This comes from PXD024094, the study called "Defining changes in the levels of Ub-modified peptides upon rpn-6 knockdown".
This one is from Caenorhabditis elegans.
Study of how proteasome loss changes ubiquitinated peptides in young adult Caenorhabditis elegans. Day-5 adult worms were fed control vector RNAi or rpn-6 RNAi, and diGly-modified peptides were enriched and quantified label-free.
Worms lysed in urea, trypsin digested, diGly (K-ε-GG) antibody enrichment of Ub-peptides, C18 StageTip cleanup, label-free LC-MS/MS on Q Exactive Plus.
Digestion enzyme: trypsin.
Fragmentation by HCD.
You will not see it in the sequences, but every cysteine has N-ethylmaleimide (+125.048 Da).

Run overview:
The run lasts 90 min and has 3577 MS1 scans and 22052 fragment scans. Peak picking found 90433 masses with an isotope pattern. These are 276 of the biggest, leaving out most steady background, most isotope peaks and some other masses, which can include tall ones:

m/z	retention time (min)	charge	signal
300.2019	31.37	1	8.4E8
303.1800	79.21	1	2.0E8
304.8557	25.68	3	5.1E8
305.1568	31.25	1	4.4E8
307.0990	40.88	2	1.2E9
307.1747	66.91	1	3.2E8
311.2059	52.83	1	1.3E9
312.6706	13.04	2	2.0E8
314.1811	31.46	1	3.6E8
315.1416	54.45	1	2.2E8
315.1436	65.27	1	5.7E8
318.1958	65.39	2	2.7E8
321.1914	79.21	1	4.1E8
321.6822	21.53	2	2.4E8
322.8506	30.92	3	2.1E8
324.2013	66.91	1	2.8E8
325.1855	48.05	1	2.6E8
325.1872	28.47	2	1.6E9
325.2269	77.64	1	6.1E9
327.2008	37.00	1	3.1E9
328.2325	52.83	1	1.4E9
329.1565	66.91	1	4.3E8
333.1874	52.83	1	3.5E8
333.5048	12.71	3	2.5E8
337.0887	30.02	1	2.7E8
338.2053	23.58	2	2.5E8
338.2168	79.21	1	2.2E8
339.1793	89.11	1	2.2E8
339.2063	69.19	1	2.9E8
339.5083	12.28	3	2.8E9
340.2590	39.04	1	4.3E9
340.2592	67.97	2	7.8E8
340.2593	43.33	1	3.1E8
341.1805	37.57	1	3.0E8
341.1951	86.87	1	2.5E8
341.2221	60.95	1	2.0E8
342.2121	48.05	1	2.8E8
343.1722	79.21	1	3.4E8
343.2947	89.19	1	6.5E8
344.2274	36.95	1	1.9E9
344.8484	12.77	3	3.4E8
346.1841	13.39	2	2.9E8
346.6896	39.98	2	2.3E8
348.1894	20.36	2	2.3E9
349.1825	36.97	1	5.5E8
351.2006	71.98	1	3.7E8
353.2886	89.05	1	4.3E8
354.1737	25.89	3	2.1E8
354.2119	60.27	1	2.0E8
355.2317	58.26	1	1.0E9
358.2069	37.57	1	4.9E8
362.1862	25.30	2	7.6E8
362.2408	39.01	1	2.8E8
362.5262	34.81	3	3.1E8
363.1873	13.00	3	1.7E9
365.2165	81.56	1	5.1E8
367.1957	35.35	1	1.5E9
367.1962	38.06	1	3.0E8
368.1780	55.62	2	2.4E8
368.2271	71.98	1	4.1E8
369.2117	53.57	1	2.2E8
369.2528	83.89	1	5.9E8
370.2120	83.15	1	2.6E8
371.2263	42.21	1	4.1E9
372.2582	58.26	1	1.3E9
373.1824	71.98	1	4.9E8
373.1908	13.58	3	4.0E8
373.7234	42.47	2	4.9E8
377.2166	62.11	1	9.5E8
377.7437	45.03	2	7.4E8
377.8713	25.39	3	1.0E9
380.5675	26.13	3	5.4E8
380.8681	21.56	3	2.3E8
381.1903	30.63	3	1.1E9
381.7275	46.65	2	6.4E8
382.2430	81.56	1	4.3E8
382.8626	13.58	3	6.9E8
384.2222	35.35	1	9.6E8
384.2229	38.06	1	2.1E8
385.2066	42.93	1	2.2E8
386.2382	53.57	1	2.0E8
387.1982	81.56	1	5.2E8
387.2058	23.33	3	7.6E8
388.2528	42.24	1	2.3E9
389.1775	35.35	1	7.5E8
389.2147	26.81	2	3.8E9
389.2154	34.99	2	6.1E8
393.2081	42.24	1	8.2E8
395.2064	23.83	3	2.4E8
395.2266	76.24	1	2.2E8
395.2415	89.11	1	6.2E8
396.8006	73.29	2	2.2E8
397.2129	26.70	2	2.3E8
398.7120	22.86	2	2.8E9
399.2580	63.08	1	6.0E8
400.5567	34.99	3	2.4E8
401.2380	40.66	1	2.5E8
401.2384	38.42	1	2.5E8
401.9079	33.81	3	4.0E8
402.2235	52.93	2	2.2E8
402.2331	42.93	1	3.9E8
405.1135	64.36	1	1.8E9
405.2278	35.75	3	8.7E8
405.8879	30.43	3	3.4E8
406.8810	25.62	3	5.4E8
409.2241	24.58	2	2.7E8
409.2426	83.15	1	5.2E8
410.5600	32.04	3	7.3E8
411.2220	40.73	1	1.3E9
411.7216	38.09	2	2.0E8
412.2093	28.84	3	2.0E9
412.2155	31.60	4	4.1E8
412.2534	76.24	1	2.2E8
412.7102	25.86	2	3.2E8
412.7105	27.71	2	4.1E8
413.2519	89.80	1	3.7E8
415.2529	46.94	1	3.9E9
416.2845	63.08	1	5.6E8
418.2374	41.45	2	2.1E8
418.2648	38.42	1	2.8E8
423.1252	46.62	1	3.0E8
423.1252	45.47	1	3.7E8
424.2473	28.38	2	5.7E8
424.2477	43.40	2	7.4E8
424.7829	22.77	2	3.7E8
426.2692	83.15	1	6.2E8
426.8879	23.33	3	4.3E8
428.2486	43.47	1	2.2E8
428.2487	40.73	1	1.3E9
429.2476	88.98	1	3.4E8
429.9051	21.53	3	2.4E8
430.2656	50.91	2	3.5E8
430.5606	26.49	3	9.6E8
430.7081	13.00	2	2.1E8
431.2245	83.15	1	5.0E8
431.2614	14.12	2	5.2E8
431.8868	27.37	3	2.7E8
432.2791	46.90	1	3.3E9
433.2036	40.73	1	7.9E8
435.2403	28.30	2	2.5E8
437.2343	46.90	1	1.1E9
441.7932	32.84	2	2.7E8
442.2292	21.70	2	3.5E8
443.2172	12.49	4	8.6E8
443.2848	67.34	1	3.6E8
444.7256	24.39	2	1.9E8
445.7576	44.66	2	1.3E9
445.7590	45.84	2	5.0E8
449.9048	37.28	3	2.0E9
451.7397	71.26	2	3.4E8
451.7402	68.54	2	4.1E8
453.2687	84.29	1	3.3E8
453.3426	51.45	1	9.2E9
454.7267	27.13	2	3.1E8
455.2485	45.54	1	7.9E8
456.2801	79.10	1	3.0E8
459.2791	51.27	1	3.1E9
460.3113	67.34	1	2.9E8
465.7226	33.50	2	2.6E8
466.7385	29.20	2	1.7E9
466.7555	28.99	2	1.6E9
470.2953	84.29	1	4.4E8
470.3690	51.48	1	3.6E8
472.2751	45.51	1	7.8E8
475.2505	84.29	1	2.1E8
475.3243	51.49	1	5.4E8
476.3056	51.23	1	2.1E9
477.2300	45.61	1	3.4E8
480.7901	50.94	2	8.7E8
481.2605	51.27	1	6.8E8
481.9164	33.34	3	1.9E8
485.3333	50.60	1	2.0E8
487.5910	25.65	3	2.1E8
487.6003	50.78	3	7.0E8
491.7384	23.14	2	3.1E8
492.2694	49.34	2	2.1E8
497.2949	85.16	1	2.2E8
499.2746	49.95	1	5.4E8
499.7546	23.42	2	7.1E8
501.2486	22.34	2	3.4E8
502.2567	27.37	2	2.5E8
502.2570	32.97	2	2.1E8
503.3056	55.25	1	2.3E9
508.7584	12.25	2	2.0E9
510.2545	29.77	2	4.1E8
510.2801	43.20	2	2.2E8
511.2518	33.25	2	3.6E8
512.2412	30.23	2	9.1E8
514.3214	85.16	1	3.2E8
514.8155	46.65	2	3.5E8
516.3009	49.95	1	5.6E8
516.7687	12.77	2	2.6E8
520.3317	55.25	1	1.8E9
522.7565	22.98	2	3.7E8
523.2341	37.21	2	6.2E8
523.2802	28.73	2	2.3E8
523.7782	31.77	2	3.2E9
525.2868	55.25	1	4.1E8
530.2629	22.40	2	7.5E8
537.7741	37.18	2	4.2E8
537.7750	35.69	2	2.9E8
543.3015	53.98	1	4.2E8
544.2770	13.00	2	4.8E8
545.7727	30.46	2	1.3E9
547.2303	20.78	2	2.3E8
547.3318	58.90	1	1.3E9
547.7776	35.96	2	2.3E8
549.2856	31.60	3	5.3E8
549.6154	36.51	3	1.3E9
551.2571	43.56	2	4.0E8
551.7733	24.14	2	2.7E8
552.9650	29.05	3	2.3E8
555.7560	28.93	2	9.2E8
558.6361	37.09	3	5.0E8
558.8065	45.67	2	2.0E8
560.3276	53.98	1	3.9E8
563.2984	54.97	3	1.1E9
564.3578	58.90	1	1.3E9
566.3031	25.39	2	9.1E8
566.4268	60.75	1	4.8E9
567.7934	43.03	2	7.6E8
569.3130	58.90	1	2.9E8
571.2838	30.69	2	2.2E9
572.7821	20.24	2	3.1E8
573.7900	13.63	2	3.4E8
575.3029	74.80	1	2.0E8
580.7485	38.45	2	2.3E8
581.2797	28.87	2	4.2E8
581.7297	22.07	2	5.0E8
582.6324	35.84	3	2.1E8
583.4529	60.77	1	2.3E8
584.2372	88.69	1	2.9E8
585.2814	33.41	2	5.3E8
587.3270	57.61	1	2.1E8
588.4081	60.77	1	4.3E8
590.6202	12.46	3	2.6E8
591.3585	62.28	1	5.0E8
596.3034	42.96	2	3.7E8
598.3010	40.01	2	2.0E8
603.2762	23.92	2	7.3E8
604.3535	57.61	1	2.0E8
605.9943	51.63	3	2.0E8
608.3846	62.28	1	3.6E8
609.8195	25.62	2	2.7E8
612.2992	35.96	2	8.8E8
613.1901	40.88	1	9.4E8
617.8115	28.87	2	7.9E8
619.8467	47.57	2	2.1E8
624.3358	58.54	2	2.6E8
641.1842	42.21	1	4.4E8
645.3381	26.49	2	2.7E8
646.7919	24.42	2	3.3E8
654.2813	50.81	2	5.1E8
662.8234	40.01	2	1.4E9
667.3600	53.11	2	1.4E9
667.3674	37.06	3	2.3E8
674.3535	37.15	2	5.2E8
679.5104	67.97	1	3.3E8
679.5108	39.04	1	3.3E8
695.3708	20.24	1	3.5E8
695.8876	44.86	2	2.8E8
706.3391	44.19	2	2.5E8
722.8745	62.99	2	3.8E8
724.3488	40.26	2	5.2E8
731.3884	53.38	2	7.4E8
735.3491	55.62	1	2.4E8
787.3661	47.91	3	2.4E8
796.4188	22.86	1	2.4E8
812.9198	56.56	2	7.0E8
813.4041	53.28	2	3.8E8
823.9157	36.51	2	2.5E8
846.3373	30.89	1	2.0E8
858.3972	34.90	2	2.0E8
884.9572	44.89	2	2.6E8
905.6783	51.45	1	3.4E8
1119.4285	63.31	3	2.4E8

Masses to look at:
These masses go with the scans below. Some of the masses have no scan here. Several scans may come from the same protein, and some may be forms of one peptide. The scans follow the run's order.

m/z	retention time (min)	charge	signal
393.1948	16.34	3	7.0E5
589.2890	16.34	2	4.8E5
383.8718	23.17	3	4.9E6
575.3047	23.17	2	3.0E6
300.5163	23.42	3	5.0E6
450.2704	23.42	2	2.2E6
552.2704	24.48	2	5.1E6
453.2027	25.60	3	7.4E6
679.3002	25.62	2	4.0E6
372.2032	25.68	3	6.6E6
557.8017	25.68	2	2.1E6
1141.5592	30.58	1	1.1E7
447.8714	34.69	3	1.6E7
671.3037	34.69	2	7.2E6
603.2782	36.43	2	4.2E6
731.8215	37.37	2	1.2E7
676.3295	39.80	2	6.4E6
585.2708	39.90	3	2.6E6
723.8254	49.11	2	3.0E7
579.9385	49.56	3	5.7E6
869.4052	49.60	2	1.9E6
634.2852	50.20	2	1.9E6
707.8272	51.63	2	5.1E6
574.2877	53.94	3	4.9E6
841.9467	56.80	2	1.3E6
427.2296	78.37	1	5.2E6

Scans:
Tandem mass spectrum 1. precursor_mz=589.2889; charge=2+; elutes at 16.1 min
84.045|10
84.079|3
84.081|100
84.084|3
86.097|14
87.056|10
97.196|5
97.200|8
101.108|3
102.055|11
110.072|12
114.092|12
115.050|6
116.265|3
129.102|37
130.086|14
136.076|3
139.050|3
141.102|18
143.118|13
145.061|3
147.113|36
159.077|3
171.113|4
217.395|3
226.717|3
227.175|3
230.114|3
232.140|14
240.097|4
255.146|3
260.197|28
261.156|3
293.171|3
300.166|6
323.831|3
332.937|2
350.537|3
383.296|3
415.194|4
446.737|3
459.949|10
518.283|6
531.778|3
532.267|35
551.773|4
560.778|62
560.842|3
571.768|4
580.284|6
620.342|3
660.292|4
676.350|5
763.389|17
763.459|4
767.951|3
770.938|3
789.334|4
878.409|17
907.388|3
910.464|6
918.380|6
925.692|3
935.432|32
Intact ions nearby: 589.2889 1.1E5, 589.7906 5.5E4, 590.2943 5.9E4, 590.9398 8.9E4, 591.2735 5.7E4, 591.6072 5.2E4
Assignments: [(84.045, "imm(E-H2O)"), (84.081, "imm(K-NH3)"), (86.097, "imm(L/I)"), (101.108, "imm(K)"), (102.055, "imm(E)"), (129.102, "y1-H2O"), (130.086, "y1-NH3"), (147.113, "y1"), (260.197, "y2"), (300.166, "b2"), (415.194, "b3"), (518.283, "y4"), (580.284, "precursor-H2O++"), (660.292, "b6"), (676.350, "y6"), (763.389, "y7"), (789.334, "b7"), (878.409, "y8"), (918.380, "b8"), (935.432, "y9")]
Proposed sequence: K(+114.04)GDSSAEELK
Confidence in the match: 99%
From: Large ribosomal subunit protein eL13 (rpl-13, P91128)

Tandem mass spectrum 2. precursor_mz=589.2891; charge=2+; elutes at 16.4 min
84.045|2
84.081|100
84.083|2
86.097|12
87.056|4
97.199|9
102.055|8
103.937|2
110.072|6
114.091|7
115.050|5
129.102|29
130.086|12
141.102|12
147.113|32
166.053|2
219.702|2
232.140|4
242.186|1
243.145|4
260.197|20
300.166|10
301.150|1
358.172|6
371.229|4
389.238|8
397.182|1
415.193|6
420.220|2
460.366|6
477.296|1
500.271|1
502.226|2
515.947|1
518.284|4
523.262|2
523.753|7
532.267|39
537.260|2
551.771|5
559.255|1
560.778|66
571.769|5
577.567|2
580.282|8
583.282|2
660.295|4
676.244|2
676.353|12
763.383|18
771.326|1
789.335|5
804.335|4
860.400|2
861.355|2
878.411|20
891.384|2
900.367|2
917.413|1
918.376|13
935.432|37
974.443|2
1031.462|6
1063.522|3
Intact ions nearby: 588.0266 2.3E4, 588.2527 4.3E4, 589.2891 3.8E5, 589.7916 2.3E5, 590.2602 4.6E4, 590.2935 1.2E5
Same precursor as scan 1 and at about the same time. Recurring here: that scan's b8, y1, y2, y4, y6, y7, y8 and y9.
Assignments: [(84.045, "imm(E-H2O)"), (84.081, "imm(K-NH3)"), (86.097, "imm(L/I)"), (102.055, "imm(E)"), (129.102, "y1-H2O"), (130.086, "y1-NH3"), (147.113, "y1"), (242.186, "y2-H2O"), (260.197, "y2"), (300.166, "b2"), (371.229, "y3-H2O"), (389.238, "y3"), (397.182, "b3-H2O"), (415.193, "b3"), (500.271, "y4-H2O"), (502.226, "b4"), (518.284, "y4"), (580.282, "precursor-H2O++"), (660.295, "b6"), (676.353, "y6"), (763.383, "y7"), (771.326, "b7-H2O"), (789.335, "b7"), (860.400, "y8-H2O"), (878.411, "y8"), (900.367, "b8-H2O"), (917.413, "y9-H2O"), (918.376, "b8"), (935.432, "y9"), (1031.462, "b9")]
Proposed sequence: K(+114.04)GDSSAEELK
Confidence in the match: 99%
From: Large ribosomal subunit protein eL13 (rpl-13, P91128)

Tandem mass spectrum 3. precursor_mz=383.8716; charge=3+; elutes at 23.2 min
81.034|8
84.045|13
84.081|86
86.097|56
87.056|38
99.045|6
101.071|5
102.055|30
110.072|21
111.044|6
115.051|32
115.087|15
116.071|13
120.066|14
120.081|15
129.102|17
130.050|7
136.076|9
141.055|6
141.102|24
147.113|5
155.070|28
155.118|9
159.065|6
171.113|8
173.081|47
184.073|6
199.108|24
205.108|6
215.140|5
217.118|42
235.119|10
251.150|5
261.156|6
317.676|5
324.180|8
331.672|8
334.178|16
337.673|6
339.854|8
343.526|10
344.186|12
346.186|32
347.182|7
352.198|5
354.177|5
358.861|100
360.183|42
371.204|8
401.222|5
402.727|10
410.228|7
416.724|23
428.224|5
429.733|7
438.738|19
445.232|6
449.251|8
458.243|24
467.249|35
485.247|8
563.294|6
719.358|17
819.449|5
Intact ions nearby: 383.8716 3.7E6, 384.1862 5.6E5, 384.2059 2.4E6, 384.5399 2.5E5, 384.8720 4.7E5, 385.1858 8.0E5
Assignments: [(84.045, "imm(Q-NH3)"), (86.097, "imm(L/I)"), (87.056, "imm(N)"), (101.071, "imm(Q)"), (102.055, "y1-H2O"), (110.072, "imm(H)"), (120.066, "y1"), (199.108, "y2-H2O"), (217.118, "y2"), (324.180, "y6-H2O++"), (352.198, "internal-HIT"), (354.177, "b2-NH3"), (360.183, "b5++"), (371.204, "b2"), (416.724, "b6++"), (445.232, "y8-H2O++"), (449.251, "internal-PHIT"), (458.243, "b7-H2O++"), (467.249, "b7++"), (485.247, "b3"), (719.358, "b5")]
Proposed sequence: K(+114.04)QNPHITPT
Confidence in the match: 99%
From: Calx-beta domain-containing protein (ncx-2, H2KYP2)

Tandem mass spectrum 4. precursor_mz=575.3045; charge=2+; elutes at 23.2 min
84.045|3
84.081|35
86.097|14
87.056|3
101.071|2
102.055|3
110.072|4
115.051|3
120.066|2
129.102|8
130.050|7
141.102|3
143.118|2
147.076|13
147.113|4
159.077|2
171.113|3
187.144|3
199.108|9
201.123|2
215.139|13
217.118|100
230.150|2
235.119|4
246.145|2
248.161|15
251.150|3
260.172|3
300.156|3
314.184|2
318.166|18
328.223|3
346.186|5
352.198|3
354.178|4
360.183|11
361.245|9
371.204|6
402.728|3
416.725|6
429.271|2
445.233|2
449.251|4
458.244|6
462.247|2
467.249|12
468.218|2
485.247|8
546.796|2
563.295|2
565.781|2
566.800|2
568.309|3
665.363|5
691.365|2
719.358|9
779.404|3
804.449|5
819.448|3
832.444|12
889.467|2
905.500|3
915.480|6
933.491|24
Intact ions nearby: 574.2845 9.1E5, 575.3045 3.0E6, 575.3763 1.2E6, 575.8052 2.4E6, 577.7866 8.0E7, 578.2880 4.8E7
The same neutral mass as scan 3, in a different charge state and at about the same time. The peaks in common include that scan's b2, b3, b5, b5++, b6++, b7++, y1 and y2.
Assignments: [(84.045, "imm(Q-NH3)"), (86.097, "imm(L/I)"), (87.056, "imm(N)"), (101.071, "imm(Q)"), (102.055, "y1-H2O"), (110.072, "imm(H)"), (120.066, "y1"), (187.144, "internal-IT-CO"), (199.108, "y2-H2O"), (215.139, "internal-IT"), (217.118, "y2"), (235.119, "internal-PH"), (251.150, "internal-HI"), (300.156, "y3-H2O"), (318.166, "y3"), (352.198, "internal-HIT"), (354.178, "b2-NH3"), (360.183, "b5++"), (371.204, "b2"), (416.725, "b6++"), (445.233, "y8-H2O++"), (449.251, "internal-PHIT"), (458.244, "b7-H2O++"), (462.247, "internal-NPHI"), (467.249, "b7++"), (468.218, "b3-NH3"), (485.247, "b3"), (568.309, "y5"), (665.363, "y6"), (691.365, "a5"), (719.358, "b5"), (779.404, "y7"), (804.449, "a6"), (832.444, "b6"), (905.500, "a7"), (915.480, "b7-H2O"), (933.491, "b7")]
Proposed sequence: K(+114.04)QNPHITPT
Confidence in the match: 99%
From: Calx-beta domain-containing protein (ncx-2, H2KYP2)

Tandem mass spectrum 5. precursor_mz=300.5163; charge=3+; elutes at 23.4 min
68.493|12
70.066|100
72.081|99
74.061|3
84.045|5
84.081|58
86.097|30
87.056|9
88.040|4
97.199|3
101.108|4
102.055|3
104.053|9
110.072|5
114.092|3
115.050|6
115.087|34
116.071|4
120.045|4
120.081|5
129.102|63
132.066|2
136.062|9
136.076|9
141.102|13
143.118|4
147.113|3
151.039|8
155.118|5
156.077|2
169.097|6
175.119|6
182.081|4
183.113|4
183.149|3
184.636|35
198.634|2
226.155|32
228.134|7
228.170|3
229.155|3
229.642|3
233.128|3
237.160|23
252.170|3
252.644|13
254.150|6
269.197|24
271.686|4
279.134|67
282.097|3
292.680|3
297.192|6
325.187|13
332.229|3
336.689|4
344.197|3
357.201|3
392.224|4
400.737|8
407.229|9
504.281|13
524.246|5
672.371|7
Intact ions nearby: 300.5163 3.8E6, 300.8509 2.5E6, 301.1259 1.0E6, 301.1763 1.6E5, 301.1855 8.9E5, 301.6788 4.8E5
Assignments: [(70.066, "imm(P)"), (72.081, "imm(V)"), (84.081, "imm(K-NH3)"), (101.108, "imm(K)"), (136.076, "imm(Y)"), (141.102, "internal-PA-CO"), (169.097, "internal-PA"), (182.081, "y1"), (198.634, "b4++"), (226.155, "internal-KP"), (228.170, "b2"), (252.644, "y4++"), (279.134, "y2"), (297.192, "internal-KPA"), (336.689, "y6++"), (392.224, "y7-NH3++"), (400.737, "y7++"), (407.229, "y3"), (504.281, "y4"), (672.371, "y6")]
Proposed sequence: VKPAPKPY
Confidence in the match: 99%
From: HMG (hmg-11, G5EEL9)

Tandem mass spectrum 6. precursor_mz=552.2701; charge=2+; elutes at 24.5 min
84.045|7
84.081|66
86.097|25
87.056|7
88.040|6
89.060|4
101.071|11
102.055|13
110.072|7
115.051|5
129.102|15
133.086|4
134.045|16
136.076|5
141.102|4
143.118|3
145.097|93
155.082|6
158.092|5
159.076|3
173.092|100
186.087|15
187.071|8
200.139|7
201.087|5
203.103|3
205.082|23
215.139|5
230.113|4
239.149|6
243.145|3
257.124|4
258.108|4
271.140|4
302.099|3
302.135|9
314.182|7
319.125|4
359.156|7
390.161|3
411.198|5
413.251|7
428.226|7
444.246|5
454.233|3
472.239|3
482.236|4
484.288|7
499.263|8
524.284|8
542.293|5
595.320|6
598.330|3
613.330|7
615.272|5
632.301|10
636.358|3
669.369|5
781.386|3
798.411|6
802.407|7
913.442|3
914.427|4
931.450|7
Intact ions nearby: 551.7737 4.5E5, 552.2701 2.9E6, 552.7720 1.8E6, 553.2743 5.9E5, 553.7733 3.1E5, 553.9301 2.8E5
Assignments: [(84.045, "imm(E-H2O)"), (86.097, "imm(L/I)"), (87.056, "imm(N)"), (88.040, "imm(D)"), (102.055, "imm(E)"), (134.045, "y1"), (145.097, "a2"), (155.082, "b2-H2O"), (158.092, "internal-AN-CO"), (173.092, "b2"), (186.087, "internal-AN"), (187.071, "y2-H2O"), (201.087, "internal-AE"), (205.082, "y2"), (257.124, "internal-ANA"), (258.108, "internal-AEG"), (302.099, "y3-NH3"), (302.135, "b3"), (314.182, "internal-K(+114.04)A"), (319.125, "y3"), (359.156, "b4"), (390.161, "y4"), (413.251, "internal-GLK(+114.04)"), (428.226, "internal-K(+114.04)AN"), (444.246, "a5"), (454.233, "b5-H2O"), (472.239, "b5"), (484.288, "internal-GLK(+114.04)A"), (499.263, "internal-K(+114.04)ANA"), (542.293, "internal-EGLK(+114.04)"), (615.272, "y5-NH3"), (632.301, "y5"), (802.407, "y7"), (913.442, "y8-H2O"), (914.427, "y8-NH3"), (931.450, "y8")]
Proposed sequence: TAEGLK(+114.04)ANAD
Confidence in the match: 99%
From: Large ribosomal subunit protein eL13 (rpl-13, P91128)

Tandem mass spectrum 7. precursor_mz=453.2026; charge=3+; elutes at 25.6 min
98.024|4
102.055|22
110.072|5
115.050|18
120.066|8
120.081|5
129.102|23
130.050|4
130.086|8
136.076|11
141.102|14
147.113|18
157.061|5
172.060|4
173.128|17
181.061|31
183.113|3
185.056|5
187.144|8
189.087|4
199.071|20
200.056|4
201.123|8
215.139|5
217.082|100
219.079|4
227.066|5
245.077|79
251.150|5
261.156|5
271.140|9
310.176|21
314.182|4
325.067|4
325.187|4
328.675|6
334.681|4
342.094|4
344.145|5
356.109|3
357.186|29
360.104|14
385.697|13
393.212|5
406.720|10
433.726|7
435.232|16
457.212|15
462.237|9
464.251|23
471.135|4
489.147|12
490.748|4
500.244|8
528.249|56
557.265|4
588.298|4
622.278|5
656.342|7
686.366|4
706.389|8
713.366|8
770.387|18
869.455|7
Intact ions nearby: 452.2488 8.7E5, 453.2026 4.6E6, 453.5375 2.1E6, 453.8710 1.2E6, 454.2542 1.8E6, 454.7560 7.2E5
Assignments: [(102.055, "imm(E)"), (129.102, "y1-H2O"), (130.086, "y1-NH3"), (136.076, "imm(Y)"), (147.113, "y1"), (217.082, "a2"), (219.079, "internal-AM(+15.99)"), (227.066, "b2-H2O"), (245.077, "b2"), (310.176, "y2"), (314.182, "internal-K(+114.04)A"), (342.094, "b3-H2O"), (344.145, "internal-DEV"), (360.104, "b3"), (385.697, "y5++"), (393.212, "y3-CH4SO"), (435.232, "y6++"), (457.212, "y3"), (464.251, "y4-CH4SO"), (471.135, "b4-H2O"), (489.147, "b4"), (490.748, "y7-H2O++"), (528.249, "y4"), (557.265, "y8++"), (706.389, "y5-CH4SO"), (770.387, "y5"), (869.455, "y6")]
Proposed sequence: DEDEVK(+114.04)AM(+15.99)YK
Confidence in the match: 99%
From: Myosin regulatory light chain 1 (mlc-1, P19625) (or a close relative)

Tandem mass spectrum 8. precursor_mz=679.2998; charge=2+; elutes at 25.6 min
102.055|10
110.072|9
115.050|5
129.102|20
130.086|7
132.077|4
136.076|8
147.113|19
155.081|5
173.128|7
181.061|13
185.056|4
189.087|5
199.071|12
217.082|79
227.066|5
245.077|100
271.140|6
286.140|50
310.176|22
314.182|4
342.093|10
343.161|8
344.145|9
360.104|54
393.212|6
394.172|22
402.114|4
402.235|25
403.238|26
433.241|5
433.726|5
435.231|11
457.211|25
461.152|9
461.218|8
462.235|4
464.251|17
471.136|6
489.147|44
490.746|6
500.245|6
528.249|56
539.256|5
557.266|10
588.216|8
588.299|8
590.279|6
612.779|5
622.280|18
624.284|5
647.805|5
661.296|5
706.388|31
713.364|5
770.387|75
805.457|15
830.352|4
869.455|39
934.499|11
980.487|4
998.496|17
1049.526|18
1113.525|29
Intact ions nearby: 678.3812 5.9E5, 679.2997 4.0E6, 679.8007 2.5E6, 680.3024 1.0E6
Same neutral mass as scan 7, at another charge and at about the same time. Shared peaks include scan 7's y1, y2, y3, y4, y5, y6, y6++ and y8++.
Assignments: [(102.055, "imm(E)"), (129.102, "y1-H2O"), (130.086, "y1-NH3"), (136.076, "imm(Y)"), (147.113, "y1"), (217.082, "a2"), (227.066, "b2-H2O"), (245.077, "b2"), (310.176, "y2"), (314.182, "internal-K(+114.04)A"), (342.093, "b3-H2O"), (344.145, "internal-DEV"), (360.104, "b3"), (393.212, "y3-CH4SO"), (435.231, "y6++"), (457.211, "y3"), (461.152, "a4"), (461.218, "internal-K(+114.04)AM(+15.99)"), (464.251, "y4-CH4SO"), (471.136, "b4-H2O"), (489.147, "b4"), (490.746, "y7-H2O++"), (528.249, "y4"), (557.266, "y8++"), (588.216, "b5"), (612.779, "y9-H2O++"), (624.284, "internal-K(+114.04)AM(+15.99)Y"), (706.388, "y5-CH4SO"), (770.387, "y5"), (805.457, "y6-CH4SO"), (830.352, "b6"), (869.455, "y6"), (934.499, "y7-CH4SO"), (980.487, "y7-H2O"), (998.496, "y7"), (1049.526, "y8-CH4SO"), (1113.525, "y8")]
Proposed sequence: DEDEVK(+114.04)AM(+15.99)YK
Confidence in the match: 99%
From: Myosin regulatory light chain 1 (mlc-1, P19625) (or a close relative)

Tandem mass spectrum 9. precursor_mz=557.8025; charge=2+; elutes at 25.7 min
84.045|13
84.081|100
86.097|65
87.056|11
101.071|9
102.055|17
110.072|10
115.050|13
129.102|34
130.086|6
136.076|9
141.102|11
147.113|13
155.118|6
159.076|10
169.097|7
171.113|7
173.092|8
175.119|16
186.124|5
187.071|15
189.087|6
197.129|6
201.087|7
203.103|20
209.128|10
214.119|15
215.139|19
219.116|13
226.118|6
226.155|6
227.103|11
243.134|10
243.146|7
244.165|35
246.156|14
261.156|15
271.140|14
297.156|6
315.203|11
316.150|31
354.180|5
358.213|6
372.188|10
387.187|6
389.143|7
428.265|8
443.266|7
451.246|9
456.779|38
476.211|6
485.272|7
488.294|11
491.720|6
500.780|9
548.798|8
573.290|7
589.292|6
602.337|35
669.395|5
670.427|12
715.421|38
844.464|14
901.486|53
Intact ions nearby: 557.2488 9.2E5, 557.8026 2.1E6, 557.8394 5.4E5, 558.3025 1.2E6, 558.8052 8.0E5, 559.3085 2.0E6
Assignments: [(84.045, "imm(E-H2O)"), (86.097, "imm(L/I)"), (87.056, "a2"), (102.055, "imm(E)"), (115.050, "b2"), (175.119, "y1"), (186.124, "a3"), (214.119, "b3"), (243.146, "a4"), (246.156, "y2"), (271.140, "b4"), (358.213, "y5++"), (451.246, "y7++"), (488.294, "y3"), (500.780, "y8++"), (548.798, "precursor-H2O++"), (602.337, "y4"), (715.421, "y5"), (844.464, "y6"), (901.486, "y7")]
Proposed sequence: GGVGELNK(+114.04)AR
Confidence in the match: 99%
From: Probable V-type proton ATPase subunit F (vha-9, Q23680)

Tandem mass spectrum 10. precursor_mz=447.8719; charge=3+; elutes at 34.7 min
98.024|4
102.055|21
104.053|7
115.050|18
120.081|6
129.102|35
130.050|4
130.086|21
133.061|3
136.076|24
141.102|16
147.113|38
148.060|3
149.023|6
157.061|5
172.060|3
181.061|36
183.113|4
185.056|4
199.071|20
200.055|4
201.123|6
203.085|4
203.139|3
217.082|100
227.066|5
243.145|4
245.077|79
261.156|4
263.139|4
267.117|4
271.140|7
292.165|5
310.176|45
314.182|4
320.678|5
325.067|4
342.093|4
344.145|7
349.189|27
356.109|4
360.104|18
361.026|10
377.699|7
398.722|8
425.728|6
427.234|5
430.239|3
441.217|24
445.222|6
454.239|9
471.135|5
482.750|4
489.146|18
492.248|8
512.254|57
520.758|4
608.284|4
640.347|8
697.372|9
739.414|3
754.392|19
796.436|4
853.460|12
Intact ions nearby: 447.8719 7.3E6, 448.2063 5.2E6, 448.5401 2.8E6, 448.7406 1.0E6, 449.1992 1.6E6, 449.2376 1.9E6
Compared with scan 8, the neutral mass is about 15.99 Da lighter. Shared peaks include that scan's b2, b3, b4, y1 and y2. Moved by the same mass, divided by the ion's charge: scan 8's y3 to 441.217, y4 to 512.254, y5 to 754.392, y6 to 853.460, y6++ to 427.234.
Assignments: [(102.055, "imm(E)"), (104.053, "imm(M)"), (129.102, "y1-H2O"), (130.086, "y1-NH3"), (136.076, "imm(Y)"), (147.113, "y1"), (203.085, "internal-AM"), (217.082, "a2"), (227.066, "b2-H2O"), (245.077, "b2"), (292.165, "y2-H2O"), (310.176, "y2"), (314.182, "internal-K(+114.04)A"), (342.093, "b3-H2O"), (344.145, "internal-DEV"), (360.104, "b3"), (377.699, "y5++"), (427.234, "y6++"), (441.217, "y3"), (445.222, "internal-K(+114.04)AM"), (471.135, "b4-H2O"), (482.750, "y7-H2O++"), (489.146, "b4"), (512.254, "y4"), (608.284, "internal-K(+114.04)AMY"), (754.392, "y5"), (853.460, "y6")]
Proposed sequence: DEDEVK(+114.04)AMYK
Confidence in the match: 99%
From: Myosin regulatory light chain 1 (mlc-1, P19625) (or a close relative)

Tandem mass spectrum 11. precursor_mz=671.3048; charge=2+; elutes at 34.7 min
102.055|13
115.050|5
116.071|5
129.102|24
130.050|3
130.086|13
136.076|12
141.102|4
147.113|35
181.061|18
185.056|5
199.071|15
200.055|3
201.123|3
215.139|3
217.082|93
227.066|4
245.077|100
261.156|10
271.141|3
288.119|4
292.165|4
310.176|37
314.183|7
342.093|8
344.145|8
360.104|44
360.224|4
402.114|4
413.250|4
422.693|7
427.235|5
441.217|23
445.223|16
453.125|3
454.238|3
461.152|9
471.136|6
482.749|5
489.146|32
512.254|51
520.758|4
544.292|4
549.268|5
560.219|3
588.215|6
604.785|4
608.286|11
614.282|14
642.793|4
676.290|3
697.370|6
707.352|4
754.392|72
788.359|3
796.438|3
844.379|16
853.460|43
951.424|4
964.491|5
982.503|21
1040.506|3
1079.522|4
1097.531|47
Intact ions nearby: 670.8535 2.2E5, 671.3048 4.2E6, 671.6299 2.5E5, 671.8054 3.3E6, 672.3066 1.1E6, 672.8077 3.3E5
The same neutral mass as scan 10, at another charge and at about the same time. Recurring here: scan 10's b4, y1, y2, y3, y4, y5, y6 and y6++.
Assignments: [(102.055, "imm(E)"), (129.102, "y1-H2O"), (130.086, "y1-NH3"), (136.076, "imm(Y)"), (147.113, "y1"), (217.082, "a2"), (227.066, "b2-H2O"), (245.077, "b2"), (292.165, "y2-H2O"), (310.176, "y2"), (314.183, "internal-K(+114.04)A"), (342.093, "b3-H2O"), (344.145, "internal-DEV"), (360.104, "b3"), (413.250, "internal-VK(+114.04)A"), (427.235, "y6++"), (441.217, "y3"), (445.223, "internal-K(+114.04)AM"), (461.152, "a4"), (471.136, "b4-H2O"), (482.749, "y7-H2O++"), (489.146, "b4"), (512.254, "y4"), (544.292, "internal-VK(+114.04)AM"), (549.268, "y8++"), (560.219, "a5"), (588.215, "b5"), (604.785, "y9-H2O++"), (608.286, "internal-K(+114.04)AMY"), (754.392, "y5"), (853.460, "y6"), (964.491, "y7-H2O"), (982.503, "y7"), (1079.522, "y8-H2O"), (1097.531, "y8")]
Proposed sequence: DEDEVK(+114.04)AMYK
Confidence in the match: 99%
From: Myosin regulatory light chain 1 (mlc-1, P19625) (or a close relative)

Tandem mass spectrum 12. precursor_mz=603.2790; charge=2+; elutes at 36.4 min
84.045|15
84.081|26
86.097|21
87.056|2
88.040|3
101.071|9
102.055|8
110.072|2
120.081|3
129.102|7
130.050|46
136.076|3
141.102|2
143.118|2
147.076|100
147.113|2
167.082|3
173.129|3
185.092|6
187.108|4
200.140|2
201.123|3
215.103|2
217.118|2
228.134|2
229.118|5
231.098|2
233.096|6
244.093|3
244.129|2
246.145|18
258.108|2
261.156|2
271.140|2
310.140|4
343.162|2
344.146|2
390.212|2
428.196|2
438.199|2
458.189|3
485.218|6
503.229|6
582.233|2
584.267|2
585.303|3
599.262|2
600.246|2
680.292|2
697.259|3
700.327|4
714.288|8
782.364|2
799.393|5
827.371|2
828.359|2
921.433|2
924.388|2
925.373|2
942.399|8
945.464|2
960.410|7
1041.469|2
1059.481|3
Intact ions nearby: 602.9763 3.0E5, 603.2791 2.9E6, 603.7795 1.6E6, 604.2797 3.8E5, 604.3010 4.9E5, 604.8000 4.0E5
Assignments: [(84.045, "imm(E-H2O)"), (86.097, "imm(L/I)"), (87.056, "imm(N)"), (88.040, "imm(D)"), (101.071, "imm(Q)"), (102.055, "a1"), (130.050, "y1-NH3"), (147.076, "y1"), (187.108, "internal-DV-CO"), (215.103, "internal-DV"), (228.134, "y2-H2O"), (229.118, "y2-NH3"), (233.096, "a2"), (246.145, "y2"), (343.162, "y3-H2O"), (344.146, "y3-NH3"), (458.189, "internal-NDLD"), (485.218, "b3-H2O"), (503.229, "b3"), (585.303, "internal-K(+114.04)NDL"), (599.262, "b4-H2O"), (600.246, "b4-NH3"), (714.288, "b5-H2O"), (827.371, "b6-H2O"), (828.359, "b6-NH3"), (942.399, "b7-H2O"), (945.464, "y7"), (960.410, "b7"), (1041.469, "b8-H2O"), (1059.481, "b8")]
Proposed sequence: EMK(+114.04)NDLDVQ
Confidence in the match: 99%
From: Transmembrane GTPase fzo-1 (fzo-1, Q23424)

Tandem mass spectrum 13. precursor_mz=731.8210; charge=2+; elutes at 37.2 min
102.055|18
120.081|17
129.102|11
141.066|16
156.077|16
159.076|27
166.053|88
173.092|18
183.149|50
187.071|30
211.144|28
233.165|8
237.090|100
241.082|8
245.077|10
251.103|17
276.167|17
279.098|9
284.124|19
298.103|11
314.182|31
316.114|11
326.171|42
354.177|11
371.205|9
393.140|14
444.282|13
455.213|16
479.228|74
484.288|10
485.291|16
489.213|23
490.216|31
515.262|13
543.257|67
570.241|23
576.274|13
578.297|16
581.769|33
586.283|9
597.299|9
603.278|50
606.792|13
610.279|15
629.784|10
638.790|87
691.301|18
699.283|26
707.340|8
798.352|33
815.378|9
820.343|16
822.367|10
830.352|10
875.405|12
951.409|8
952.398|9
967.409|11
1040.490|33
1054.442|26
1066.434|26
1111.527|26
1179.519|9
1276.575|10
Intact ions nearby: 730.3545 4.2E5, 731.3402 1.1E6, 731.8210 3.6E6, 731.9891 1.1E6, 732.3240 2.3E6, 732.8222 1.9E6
Assignments: [(102.055, "imm(E)"), (159.076, "a2"), (166.053, "y1"), (173.092, "y2-CH4SO"), (187.071, "b2"), (237.090, "y2"), (284.124, "b3"), (326.171, "internal-PLD"), (455.213, "internal-EPLD"), (479.228, "y3"), (570.241, "internal-PLDED"), (578.297, "y4"), (586.283, "internal-DEVK(+114.04)"), (606.792, "y10-CH4SO++"), (629.784, "y10-H2O++"), (638.790, "y10++"), (699.283, "internal-PLDEDE"), (707.340, "y5"), (822.367, "y6"), (951.409, "y7"), (1066.434, "y8"), (1179.519, "y9"), (1276.575, "y10")]
Proposed sequence: GEPLDEDEVK(+114.04)AM(+15.99)
Confidence in the match: 99%
From: Myosin regulatory light chain 1 (mlc-1, P19625) (or a close relative)

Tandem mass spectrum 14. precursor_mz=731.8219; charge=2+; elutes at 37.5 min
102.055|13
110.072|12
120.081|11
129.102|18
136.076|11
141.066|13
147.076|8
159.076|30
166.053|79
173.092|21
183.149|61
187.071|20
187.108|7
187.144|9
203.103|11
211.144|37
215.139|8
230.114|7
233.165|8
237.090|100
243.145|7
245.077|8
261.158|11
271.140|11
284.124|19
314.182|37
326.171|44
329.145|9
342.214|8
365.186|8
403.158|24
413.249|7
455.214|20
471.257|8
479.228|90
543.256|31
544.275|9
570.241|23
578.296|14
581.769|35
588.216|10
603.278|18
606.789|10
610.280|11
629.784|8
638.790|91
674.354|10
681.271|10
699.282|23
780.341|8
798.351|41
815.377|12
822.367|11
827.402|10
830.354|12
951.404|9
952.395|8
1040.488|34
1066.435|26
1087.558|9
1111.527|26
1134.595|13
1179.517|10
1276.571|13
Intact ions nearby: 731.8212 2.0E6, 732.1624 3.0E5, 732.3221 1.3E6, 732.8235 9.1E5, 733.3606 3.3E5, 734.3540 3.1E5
The same precursor as scan 13 and at about the same time. Shared peaks include scan 13's y3, y4, y6, y7, y8, y9, y10 and y10++.
Assignments: [(102.055, "imm(E)"), (159.076, "a2"), (166.053, "y1"), (173.092, "y2-CH4SO"), (187.071, "b2"), (237.090, "y2"), (284.124, "b3"), (326.171, "internal-PLD"), (413.249, "internal-VK(+114.04)A"), (455.214, "internal-EPLD"), (471.257, "internal-EVK(+114.04)"), (479.228, "y3"), (570.241, "internal-PLDED"), (578.296, "y4"), (606.789, "y10-CH4SO++"), (629.784, "y10-H2O++"), (638.790, "y10++"), (699.282, "internal-PLDEDE"), (822.367, "y6"), (951.404, "y7"), (1066.435, "y8"), (1179.517, "y9"), (1276.571, "y10")]
Proposed sequence: GEPLDEDEVK(+114.04)AM(+15.99)
Confidence in the match: 99%
From: Myosin regulatory light chain 1 (mlc-1, P19625) (or a close relative)

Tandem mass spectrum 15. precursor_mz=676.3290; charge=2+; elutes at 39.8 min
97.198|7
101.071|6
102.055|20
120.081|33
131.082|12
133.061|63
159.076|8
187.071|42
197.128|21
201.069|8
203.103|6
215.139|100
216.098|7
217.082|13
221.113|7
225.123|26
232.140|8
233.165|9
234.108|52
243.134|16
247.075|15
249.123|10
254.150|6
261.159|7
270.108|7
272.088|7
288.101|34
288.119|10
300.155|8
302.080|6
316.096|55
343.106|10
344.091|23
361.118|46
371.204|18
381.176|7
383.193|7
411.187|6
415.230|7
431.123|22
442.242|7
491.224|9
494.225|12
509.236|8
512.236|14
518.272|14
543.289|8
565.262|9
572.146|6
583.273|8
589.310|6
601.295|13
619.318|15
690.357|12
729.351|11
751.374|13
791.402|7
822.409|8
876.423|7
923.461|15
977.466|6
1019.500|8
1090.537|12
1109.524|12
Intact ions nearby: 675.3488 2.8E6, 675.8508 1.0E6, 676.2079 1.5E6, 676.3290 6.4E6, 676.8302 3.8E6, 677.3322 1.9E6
Assignments: [(101.071, "imm(Q)"), (102.055, "a1"), (120.081, "imm(F)"), (133.061, "y1"), (159.076, "internal-GE-CO"), (187.071, "internal-GE"), (215.139, "a2"), (216.098, "y2-H2O"), (217.082, "y2-NH3"), (225.123, "b2-H2O"), (234.108, "y2"), (243.134, "b2"), (249.123, "internal-FT"), (270.108, "internal-GET-H2O"), (288.119, "internal-GET"), (300.155, "b3"), (371.204, "internal-K(+114.04)Q"), (381.176, "y3"), (411.187, "b4-H2O"), (415.230, "internal-TAK(+114.04)"), (442.242, "internal-AK(+114.04)Q"), (491.224, "y4-H2O"), (509.236, "y4"), (512.236, "b5-H2O"), (518.272, "internal-K(+114.04)QF"), (543.289, "internal-TAK(+114.04)Q"), (583.273, "b6-H2O"), (589.310, "internal-AK(+114.04)QF"), (601.295, "b10-H2O++"), (619.318, "internal-K(+114.04)QFT"), (751.374, "y5"), (822.409, "y6"), (923.461, "y7"), (1109.524, "y9")]
Proposed sequence: ELGETAK(+114.04)QFTN
Confidence in the match: 99%
From: Polyadenylate-binding protein (Q17350)

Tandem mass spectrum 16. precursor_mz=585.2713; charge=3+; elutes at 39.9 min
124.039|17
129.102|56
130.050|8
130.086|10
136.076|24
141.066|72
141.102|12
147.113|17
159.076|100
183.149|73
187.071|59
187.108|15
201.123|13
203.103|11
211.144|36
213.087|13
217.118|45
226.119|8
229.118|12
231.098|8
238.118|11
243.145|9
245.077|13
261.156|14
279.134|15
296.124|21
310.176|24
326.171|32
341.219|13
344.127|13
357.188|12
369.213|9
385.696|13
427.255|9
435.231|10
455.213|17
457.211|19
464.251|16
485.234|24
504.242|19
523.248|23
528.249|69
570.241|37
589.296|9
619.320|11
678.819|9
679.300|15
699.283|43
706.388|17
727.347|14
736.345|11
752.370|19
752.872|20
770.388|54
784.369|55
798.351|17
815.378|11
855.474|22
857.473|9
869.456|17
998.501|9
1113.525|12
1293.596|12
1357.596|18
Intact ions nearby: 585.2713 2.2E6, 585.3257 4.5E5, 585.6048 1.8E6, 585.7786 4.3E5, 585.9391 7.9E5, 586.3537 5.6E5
Relative to scan 14, this peptide measures about 291.16 Da heavier. The peaks in common include scan 14's b2. Shifted by that mass: that scan's y1 to 457.211 (y3 here), y2 to 528.249 (y4 here), y3 to 770.388 (y5 here), y4 to 869.456 (y6 here), y6 to 1113.525 (y8 here).
Assignments: [(129.102, "y1-H2O"), (130.086, "y1-NH3"), (136.076, "imm(Y)"), (147.113, "y1"), (159.076, "a2"), (187.071, "b2"), (310.176, "y2"), (326.171, "internal-PLD"), (385.696, "y5++"), (435.231, "y6++"), (455.213, "internal-EPLD"), (457.211, "y3"), (464.251, "y4-CH4SO"), (523.248, "y12+++"), (528.249, "y4"), (570.241, "internal-PLDED"), (679.300, "y10++"), (699.283, "internal-PLDEDE"), (706.388, "y5-CH4SO"), (752.370, "y12-CH4SO++"), (752.872, "y12-CH4SO++ 13C"), (770.388, "y5"), (784.369, "y12++"), (869.456, "y6"), (998.501, "y7"), (1113.525, "y8"), (1293.596, "y10-CH4SO"), (1357.596, "y10")]
Proposed sequence: GEPLDEDEVK(+114.04)AM(+15.99)YK
Confidence in the match: 99%
From: Myosin regulatory light chain 1 (mlc-1, P19625) (or a close relative)

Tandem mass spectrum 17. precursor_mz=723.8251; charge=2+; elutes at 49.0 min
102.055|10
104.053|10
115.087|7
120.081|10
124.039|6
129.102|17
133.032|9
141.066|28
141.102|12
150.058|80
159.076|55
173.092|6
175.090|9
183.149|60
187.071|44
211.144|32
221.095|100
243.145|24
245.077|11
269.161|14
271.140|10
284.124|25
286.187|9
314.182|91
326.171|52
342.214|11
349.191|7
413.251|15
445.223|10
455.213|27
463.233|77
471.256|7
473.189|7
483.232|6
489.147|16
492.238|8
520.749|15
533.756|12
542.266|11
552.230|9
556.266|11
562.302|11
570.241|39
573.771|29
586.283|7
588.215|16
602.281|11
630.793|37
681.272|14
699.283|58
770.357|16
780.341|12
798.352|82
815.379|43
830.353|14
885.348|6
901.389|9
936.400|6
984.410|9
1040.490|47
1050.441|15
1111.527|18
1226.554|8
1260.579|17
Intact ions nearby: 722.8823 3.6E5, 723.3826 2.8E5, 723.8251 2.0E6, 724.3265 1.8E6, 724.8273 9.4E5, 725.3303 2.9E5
Relative to scan 13, the neutral mass is about 15.99 Da lighter. The peaks in common include scan 13's b2 and b3. Moved by the same mass: scan 13's y1 to 150.058, y2 to 221.095, y3 to 463.233, y4 to 562.302, y8 to 1050.441.
Assignments: [(102.055, "imm(E)"), (104.053, "imm(M)"), (150.058, "y1"), (159.076, "a2"), (187.071, "b2"), (221.095, "y2"), (284.124, "b3"), (326.171, "internal-PLD"), (413.251, "internal-VK(+114.04)A"), (445.223, "y3-H2O"), (455.213, "internal-EPLD"), (463.233, "y3"), (471.256, "internal-EVK(+114.04)"), (473.189, "internal-LDED"), (489.147, "internal-DEDE"), (562.302, "y4"), (570.241, "internal-PLDED"), (586.283, "internal-DEVK(+114.04)"), (630.793, "y10++"), (699.283, "internal-PLDEDE"), (885.348, "b8"), (984.410, "b9"), (1050.441, "y8"), (1226.554, "b10"), (1260.579, "y10")]
Proposed sequence: GEPLDEDEVK(+114.04)AM
Confidence in the match: 99%
From: Myosin regulatory light chain 1 (mlc-1, P19625) (or a close relative)

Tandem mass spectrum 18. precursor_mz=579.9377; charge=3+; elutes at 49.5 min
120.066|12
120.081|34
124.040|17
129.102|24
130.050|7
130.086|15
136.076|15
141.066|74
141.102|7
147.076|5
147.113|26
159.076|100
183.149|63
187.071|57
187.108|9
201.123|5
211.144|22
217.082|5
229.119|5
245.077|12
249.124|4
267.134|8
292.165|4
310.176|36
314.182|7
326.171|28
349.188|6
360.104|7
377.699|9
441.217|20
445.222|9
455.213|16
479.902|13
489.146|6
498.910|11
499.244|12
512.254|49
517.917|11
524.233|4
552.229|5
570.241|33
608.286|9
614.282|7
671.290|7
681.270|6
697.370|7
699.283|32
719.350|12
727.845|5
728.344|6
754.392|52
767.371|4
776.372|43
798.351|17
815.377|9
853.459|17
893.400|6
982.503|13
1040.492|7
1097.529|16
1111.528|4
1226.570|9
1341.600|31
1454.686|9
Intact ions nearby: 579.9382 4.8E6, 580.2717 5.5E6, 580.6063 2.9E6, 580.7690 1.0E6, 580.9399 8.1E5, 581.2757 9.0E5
Relative to scan 16, the neutral mass is about 16.00 Da lighter. Shared peaks include scan 16's b2, y1 and y2. Moved by the same mass, divided by the ion's charge: that scan's y3 to 441.217, y4 to 512.254, y5 to 754.392, y5++ to 377.699, y6 to 853.459.
Assignments: [(129.102, "y1-H2O"), (130.086, "y1-NH3"), (136.076, "imm(Y)"), (147.076, "y2-NH3++"), (147.113, "y1"), (159.076, "a2"), (183.149, "internal-PL-CO"), (187.071, "b2"), (201.123, "internal-LD-CO"), (211.144, "internal-PL"), (217.082, "internal-DE-CO"), (229.119, "internal-LD"), (245.077, "internal-DE"), (292.165, "y2-H2O"), (310.176, "y2"), (314.182, "internal-K(+114.04)A"), (326.171, "internal-PLD"), (360.104, "internal-DED"), (377.699, "y5++"), (441.217, "y3"), (445.222, "internal-K(+114.04)AM"), (455.213, "internal-EPLD"), (489.146, "internal-DEDE"), (512.254, "y4"), (517.917, "y12+++"), (570.241, "internal-PLDED"), (608.286, "internal-K(+114.04)AMY"), (699.283, "internal-PLDEDE"), (727.845, "y11++"), (728.344, "y11++ 13C"), (754.392, "y5"), (767.371, "y12-H2O++"), (776.372, "y12++"), (853.459, "y6"), (982.503, "y7"), (1097.529, "y8"), (1341.600, "y10"), (1454.686, "y11")]
Proposed sequence: GEPLDEDEVK(+114.04)AMYK
Confidence in the match: 99%
From: Myosin regulatory light chain 1 (mlc-1, P19625) (or a close relative)

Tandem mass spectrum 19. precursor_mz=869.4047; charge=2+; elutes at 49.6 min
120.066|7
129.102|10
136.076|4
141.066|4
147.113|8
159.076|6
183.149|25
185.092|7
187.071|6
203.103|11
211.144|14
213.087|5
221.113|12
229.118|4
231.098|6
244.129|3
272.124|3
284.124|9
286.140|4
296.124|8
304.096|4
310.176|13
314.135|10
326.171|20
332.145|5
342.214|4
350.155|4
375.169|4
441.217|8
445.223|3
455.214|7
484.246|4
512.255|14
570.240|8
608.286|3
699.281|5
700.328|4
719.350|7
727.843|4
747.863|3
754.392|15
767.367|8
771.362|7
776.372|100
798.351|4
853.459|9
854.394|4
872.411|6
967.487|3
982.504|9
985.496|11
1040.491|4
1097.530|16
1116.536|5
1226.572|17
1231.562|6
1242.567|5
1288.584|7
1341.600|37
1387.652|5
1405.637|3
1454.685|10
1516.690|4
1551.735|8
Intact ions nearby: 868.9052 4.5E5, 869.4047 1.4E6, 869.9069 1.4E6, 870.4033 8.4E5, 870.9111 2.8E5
The same neutral mass as scan 18, at another charge and at about the same time. The peaks in common include scan 18's y5, y6, y7, y8, y10, y11, y11++ and y12++.
Assignments: [(129.102, "y1-H2O"), (136.076, "imm(Y)"), (147.113, "y1"), (159.076, "a2"), (183.149, "internal-PL-CO"), (187.071, "b2"), (211.144, "internal-PL"), (229.118, "internal-LD"), (284.124, "b3"), (310.176, "y2"), (326.171, "internal-PLD"), (342.214, "internal-VK(+114.04)"), (441.217, "y3"), (445.223, "internal-K(+114.04)AM"), (455.214, "internal-EPLD"), (512.255, "y4"), (570.240, "internal-PLDED"), (608.286, "internal-K(+114.04)AMY"), (699.281, "internal-PLDEDE"), (727.843, "y11++"), (754.392, "y5"), (767.367, "y12-H2O++"), (776.372, "y12++"), (853.459, "y6"), (982.504, "y7"), (1097.530, "y8"), (1341.600, "y10"), (1454.685, "y11"), (1551.735, "y12")]
Proposed sequence: GEPLDEDEVK(+114.04)AMYK
Confidence in the match: 99%
From: Myosin regulatory light chain 1 (mlc-1, P19625) (or a close relative)

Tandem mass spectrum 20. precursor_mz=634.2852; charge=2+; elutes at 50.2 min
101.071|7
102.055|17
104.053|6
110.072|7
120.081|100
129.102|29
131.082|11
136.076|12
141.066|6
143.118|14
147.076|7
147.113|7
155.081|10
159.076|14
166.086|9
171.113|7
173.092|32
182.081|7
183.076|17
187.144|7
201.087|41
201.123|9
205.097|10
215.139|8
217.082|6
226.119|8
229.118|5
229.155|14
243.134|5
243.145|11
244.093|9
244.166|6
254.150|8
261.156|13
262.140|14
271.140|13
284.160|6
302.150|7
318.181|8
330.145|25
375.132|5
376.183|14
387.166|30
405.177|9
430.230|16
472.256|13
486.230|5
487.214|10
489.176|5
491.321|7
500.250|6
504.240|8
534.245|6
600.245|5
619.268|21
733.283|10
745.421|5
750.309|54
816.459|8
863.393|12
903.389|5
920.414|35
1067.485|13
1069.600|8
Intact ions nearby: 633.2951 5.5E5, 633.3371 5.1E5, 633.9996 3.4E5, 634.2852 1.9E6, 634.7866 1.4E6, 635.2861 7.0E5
Assignments: [(101.071, "imm(Q)"), (102.055, "a1"), (104.053, "imm(M)"), (120.081, "imm(F)"), (143.118, "internal-GI-CO"), (171.113, "internal-GI"), (173.092, "a2"), (183.076, "b2-H2O"), (201.087, "b2"), (205.097, "internal-FG"), (243.145, "internal-NK"), (244.093, "internal-DQ"), (262.140, "y2"), (318.181, "internal-FGI"), (330.145, "b3-H2O"), (375.132, "internal-MDQ"), (376.183, "y3"), (387.166, "b4-H2O"), (405.177, "b4"), (486.230, "y4-H2O"), (487.214, "y4-NH3"), (489.176, "internal-MDQN"), (500.250, "b5-H2O"), (504.240, "y4"), (534.245, "y9++"), (619.268, "y5"), (733.283, "y6-NH3"), (750.309, "y6"), (863.393, "y7"), (903.389, "y8-NH3"), (920.414, "y8"), (1067.485, "y9")]
Proposed sequence: EAFGIMDQNKD
Confidence in the match: 99%
From: Myosin regulatory light chain 1 (mlc-1, P19625) (or a close relative)

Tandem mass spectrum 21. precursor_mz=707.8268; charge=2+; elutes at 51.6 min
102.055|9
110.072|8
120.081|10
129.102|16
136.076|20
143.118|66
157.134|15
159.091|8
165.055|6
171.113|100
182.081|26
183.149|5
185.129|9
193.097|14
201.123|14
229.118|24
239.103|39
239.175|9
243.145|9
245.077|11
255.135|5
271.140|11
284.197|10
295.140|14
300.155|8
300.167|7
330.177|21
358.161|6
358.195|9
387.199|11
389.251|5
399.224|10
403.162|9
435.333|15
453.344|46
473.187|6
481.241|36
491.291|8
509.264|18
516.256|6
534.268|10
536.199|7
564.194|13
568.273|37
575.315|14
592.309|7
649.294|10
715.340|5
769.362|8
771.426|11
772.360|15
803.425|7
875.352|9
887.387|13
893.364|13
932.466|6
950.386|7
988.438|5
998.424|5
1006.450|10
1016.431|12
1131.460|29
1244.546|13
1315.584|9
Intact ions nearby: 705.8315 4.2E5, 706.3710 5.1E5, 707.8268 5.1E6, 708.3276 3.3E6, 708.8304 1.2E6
Assignments: [(102.055, "imm(E)"), (120.081, "imm(F)"), (136.076, "imm(Y)"), (143.118, "a2"), (157.134, "internal-AI-CO"), (171.113, "b2"), (182.081, "y1"), (185.129, "internal-AI"), (201.123, "internal-ID-CO"), (229.118, "internal-ID"), (239.103, "y2"), (245.077, "internal-DE"), (284.197, "b3"), (300.155, "internal-AID"), (300.167, "internal-K(+114.04)G"), (330.177, "internal-SK(+114.04)"), (358.161, "internal-IDE"), (387.199, "internal-SK(+114.04)G"), (399.224, "b4"), (473.187, "internal-IDED"), (481.241, "y3"), (534.268, "internal-GFSK(+114.04)"), (568.273, "y4"), (649.294, "y11-H2O++"), (715.340, "y5"), (772.360, "y6"), (887.387, "y7"), (998.424, "y8-H2O"), (1016.431, "y8"), (1131.460, "y9"), (1244.546, "y10"), (1315.584, "y11")]
Proposed sequence: VAIDEDGFSK(+114.04)GY
Confidence in the match: 99%
From: Polyadenylate-binding protein (Q17350)

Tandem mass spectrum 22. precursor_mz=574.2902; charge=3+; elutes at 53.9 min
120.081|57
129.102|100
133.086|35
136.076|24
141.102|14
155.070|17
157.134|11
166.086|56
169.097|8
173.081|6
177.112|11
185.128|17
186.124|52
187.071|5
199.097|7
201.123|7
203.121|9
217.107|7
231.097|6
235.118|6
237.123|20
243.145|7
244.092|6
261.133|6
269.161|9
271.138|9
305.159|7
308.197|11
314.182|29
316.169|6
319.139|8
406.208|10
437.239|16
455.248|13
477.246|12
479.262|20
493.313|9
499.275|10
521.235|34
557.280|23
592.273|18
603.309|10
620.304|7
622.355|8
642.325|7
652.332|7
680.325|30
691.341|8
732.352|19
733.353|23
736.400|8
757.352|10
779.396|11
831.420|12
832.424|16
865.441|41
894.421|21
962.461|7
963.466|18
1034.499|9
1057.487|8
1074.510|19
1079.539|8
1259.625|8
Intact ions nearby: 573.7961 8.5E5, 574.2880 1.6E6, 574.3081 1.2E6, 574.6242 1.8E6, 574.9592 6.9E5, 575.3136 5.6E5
Assignments: [(120.081, "imm(F)"), (133.086, "b3-H2O++"), (136.076, "imm(Y)"), (166.086, "y1"), (169.097, "b2-NH3"), (186.124, "b2"), (237.123, "y2"), (244.092, "internal-EGG"), (308.197, "internal-PPI"), (437.239, "internal-PPIE"), (477.246, "internal-YK(+114.04)A"), (479.262, "y3"), (493.313, "b5"), (521.235, "internal-DYK(+114.04)"), (592.273, "internal-DYK(+114.04)A"), (620.304, "internal-VDYK(+114.04)"), (622.355, "b6"), (642.325, "y4"), (736.400, "b8"), (757.352, "y5"), (832.424, "y14++"), (865.441, "b9"), (1079.539, "b11")]
Proposed sequence: GKPPIEGGEVDYK(+114.04)AF
Confidence in the match: 99%
From: Myosin regulatory light chain 1 (mlc-1, P19625) (or a close relative)

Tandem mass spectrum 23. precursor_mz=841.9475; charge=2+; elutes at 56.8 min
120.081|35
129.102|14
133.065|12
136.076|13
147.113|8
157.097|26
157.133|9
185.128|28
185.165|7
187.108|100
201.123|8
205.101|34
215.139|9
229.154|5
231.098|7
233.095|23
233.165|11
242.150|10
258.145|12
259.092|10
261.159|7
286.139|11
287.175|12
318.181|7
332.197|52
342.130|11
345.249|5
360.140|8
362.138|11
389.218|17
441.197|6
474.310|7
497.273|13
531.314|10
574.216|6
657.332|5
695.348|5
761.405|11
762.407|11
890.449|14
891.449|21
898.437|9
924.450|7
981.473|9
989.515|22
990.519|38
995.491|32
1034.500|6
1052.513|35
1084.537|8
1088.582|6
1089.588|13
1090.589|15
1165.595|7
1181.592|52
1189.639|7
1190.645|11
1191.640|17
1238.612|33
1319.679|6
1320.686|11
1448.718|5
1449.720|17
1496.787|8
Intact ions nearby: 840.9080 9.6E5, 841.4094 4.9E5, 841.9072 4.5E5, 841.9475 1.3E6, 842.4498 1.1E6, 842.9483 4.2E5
Assignments: [(120.081, "imm(F)"), (157.133, "a2"), (185.128, "b2"), (187.108, "y2"), (258.145, "y3"), (318.181, "internal-FIG"), (332.197, "b3"), (1084.537, "y11"), (1181.592, "y12"), (1238.612, "y13"), (1496.787, "b15")]
Proposed sequence: AIFIGPPGSGK(+114.04)GTQAPA
Confidence in the match: 80%
Also possible: another sequence or form (20%)
From: Adenylate kinase (let-754, P34346), if the peptide is right

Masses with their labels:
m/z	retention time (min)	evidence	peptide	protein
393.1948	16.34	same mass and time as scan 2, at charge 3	K(+114.04)GDSSAEELK	rpl-13
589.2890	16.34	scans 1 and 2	K(+114.04)GDSSAEELK	rpl-13
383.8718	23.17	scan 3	K(+114.04)QNPHITPT	ncx-2
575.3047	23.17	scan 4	K(+114.04)QNPHITPT	ncx-2
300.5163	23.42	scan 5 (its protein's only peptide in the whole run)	VKPAPKPY	hmg-11 (rests on one peptide)
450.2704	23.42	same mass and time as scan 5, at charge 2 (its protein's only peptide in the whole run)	VKPAPKPY	hmg-11 (rests on one peptide)
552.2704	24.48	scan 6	TAEGLK(+114.04)ANAD	rpl-13
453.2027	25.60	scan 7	DEDEVK(+114.04)AM(+15.99)YK	mlc-1 (or a close relative)
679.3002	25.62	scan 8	DEDEVK(+114.04)AM(+15.99)YK	mlc-1 (or a close relative)
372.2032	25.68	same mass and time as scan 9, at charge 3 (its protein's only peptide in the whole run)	GGVGELNK(+114.04)AR	vha-9 (rests on one peptide)
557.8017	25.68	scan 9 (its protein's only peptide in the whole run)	GGVGELNK(+114.04)AR	vha-9 (rests on one peptide)
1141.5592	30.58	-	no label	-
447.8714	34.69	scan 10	DEDEVK(+114.04)AMYK	mlc-1 (or a close relative)
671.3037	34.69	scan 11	DEDEVK(+114.04)AMYK	mlc-1 (or a close relative)
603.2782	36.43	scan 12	EMK(+114.04)NDLDVQ	fzo-1
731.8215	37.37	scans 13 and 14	GEPLDEDEVK(+114.04)AM(+15.99)	mlc-1 (or a close relative)
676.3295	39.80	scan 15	ELGETAK(+114.04)QFTN	Polyadenylate-binding protein (Q17350)
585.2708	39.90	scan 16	GEPLDEDEVK(+114.04)AM(+15.99)YK	mlc-1 (or a close relative)
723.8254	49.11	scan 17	GEPLDEDEVK(+114.04)AM	mlc-1 (or a close relative)
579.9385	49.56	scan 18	GEPLDEDEVK(+114.04)AMYK	mlc-1 (or a close relative)
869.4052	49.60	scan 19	GEPLDEDEVK(+114.04)AMYK	mlc-1 (or a close relative)
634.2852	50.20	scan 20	EAFGIMDQNKD	mlc-1 (or a close relative)
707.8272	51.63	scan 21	VAIDEDGFSK(+114.04)GY	Polyadenylate-binding protein (Q17350)
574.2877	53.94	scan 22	GKPPIEGGEVDYK(+114.04)AF	mlc-1 (or a close relative)
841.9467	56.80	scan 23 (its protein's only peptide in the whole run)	AIFIGPPGSGK(+114.04)GTQAPA (uncertain)	let-754, if the peptide is right (rests on one peptide)
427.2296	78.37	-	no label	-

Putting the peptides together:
- Scans 1, 2 and 6: 2 peptides of Large ribosomal subunit protein eL13 (rpl-13, P91128). These scans cover residues 106-115 and 136-145 of its 207 residues.
- Scans 7, 8, 10, 11, 13, 14, 16, 17, 18, 19, 20 and 22: 5 peptides of Myosin regulatory light chain 1 (mlc-1, P19625). These scans cover residues 31-41 and 127-155 of its 170 residues. Each could also come from a close relative.
- Scans 15 and 21: 2 peptides of Polyadenylate-binding protein (Q17350). These scans cover residues 151-162 and 204-214 of its 646 residues.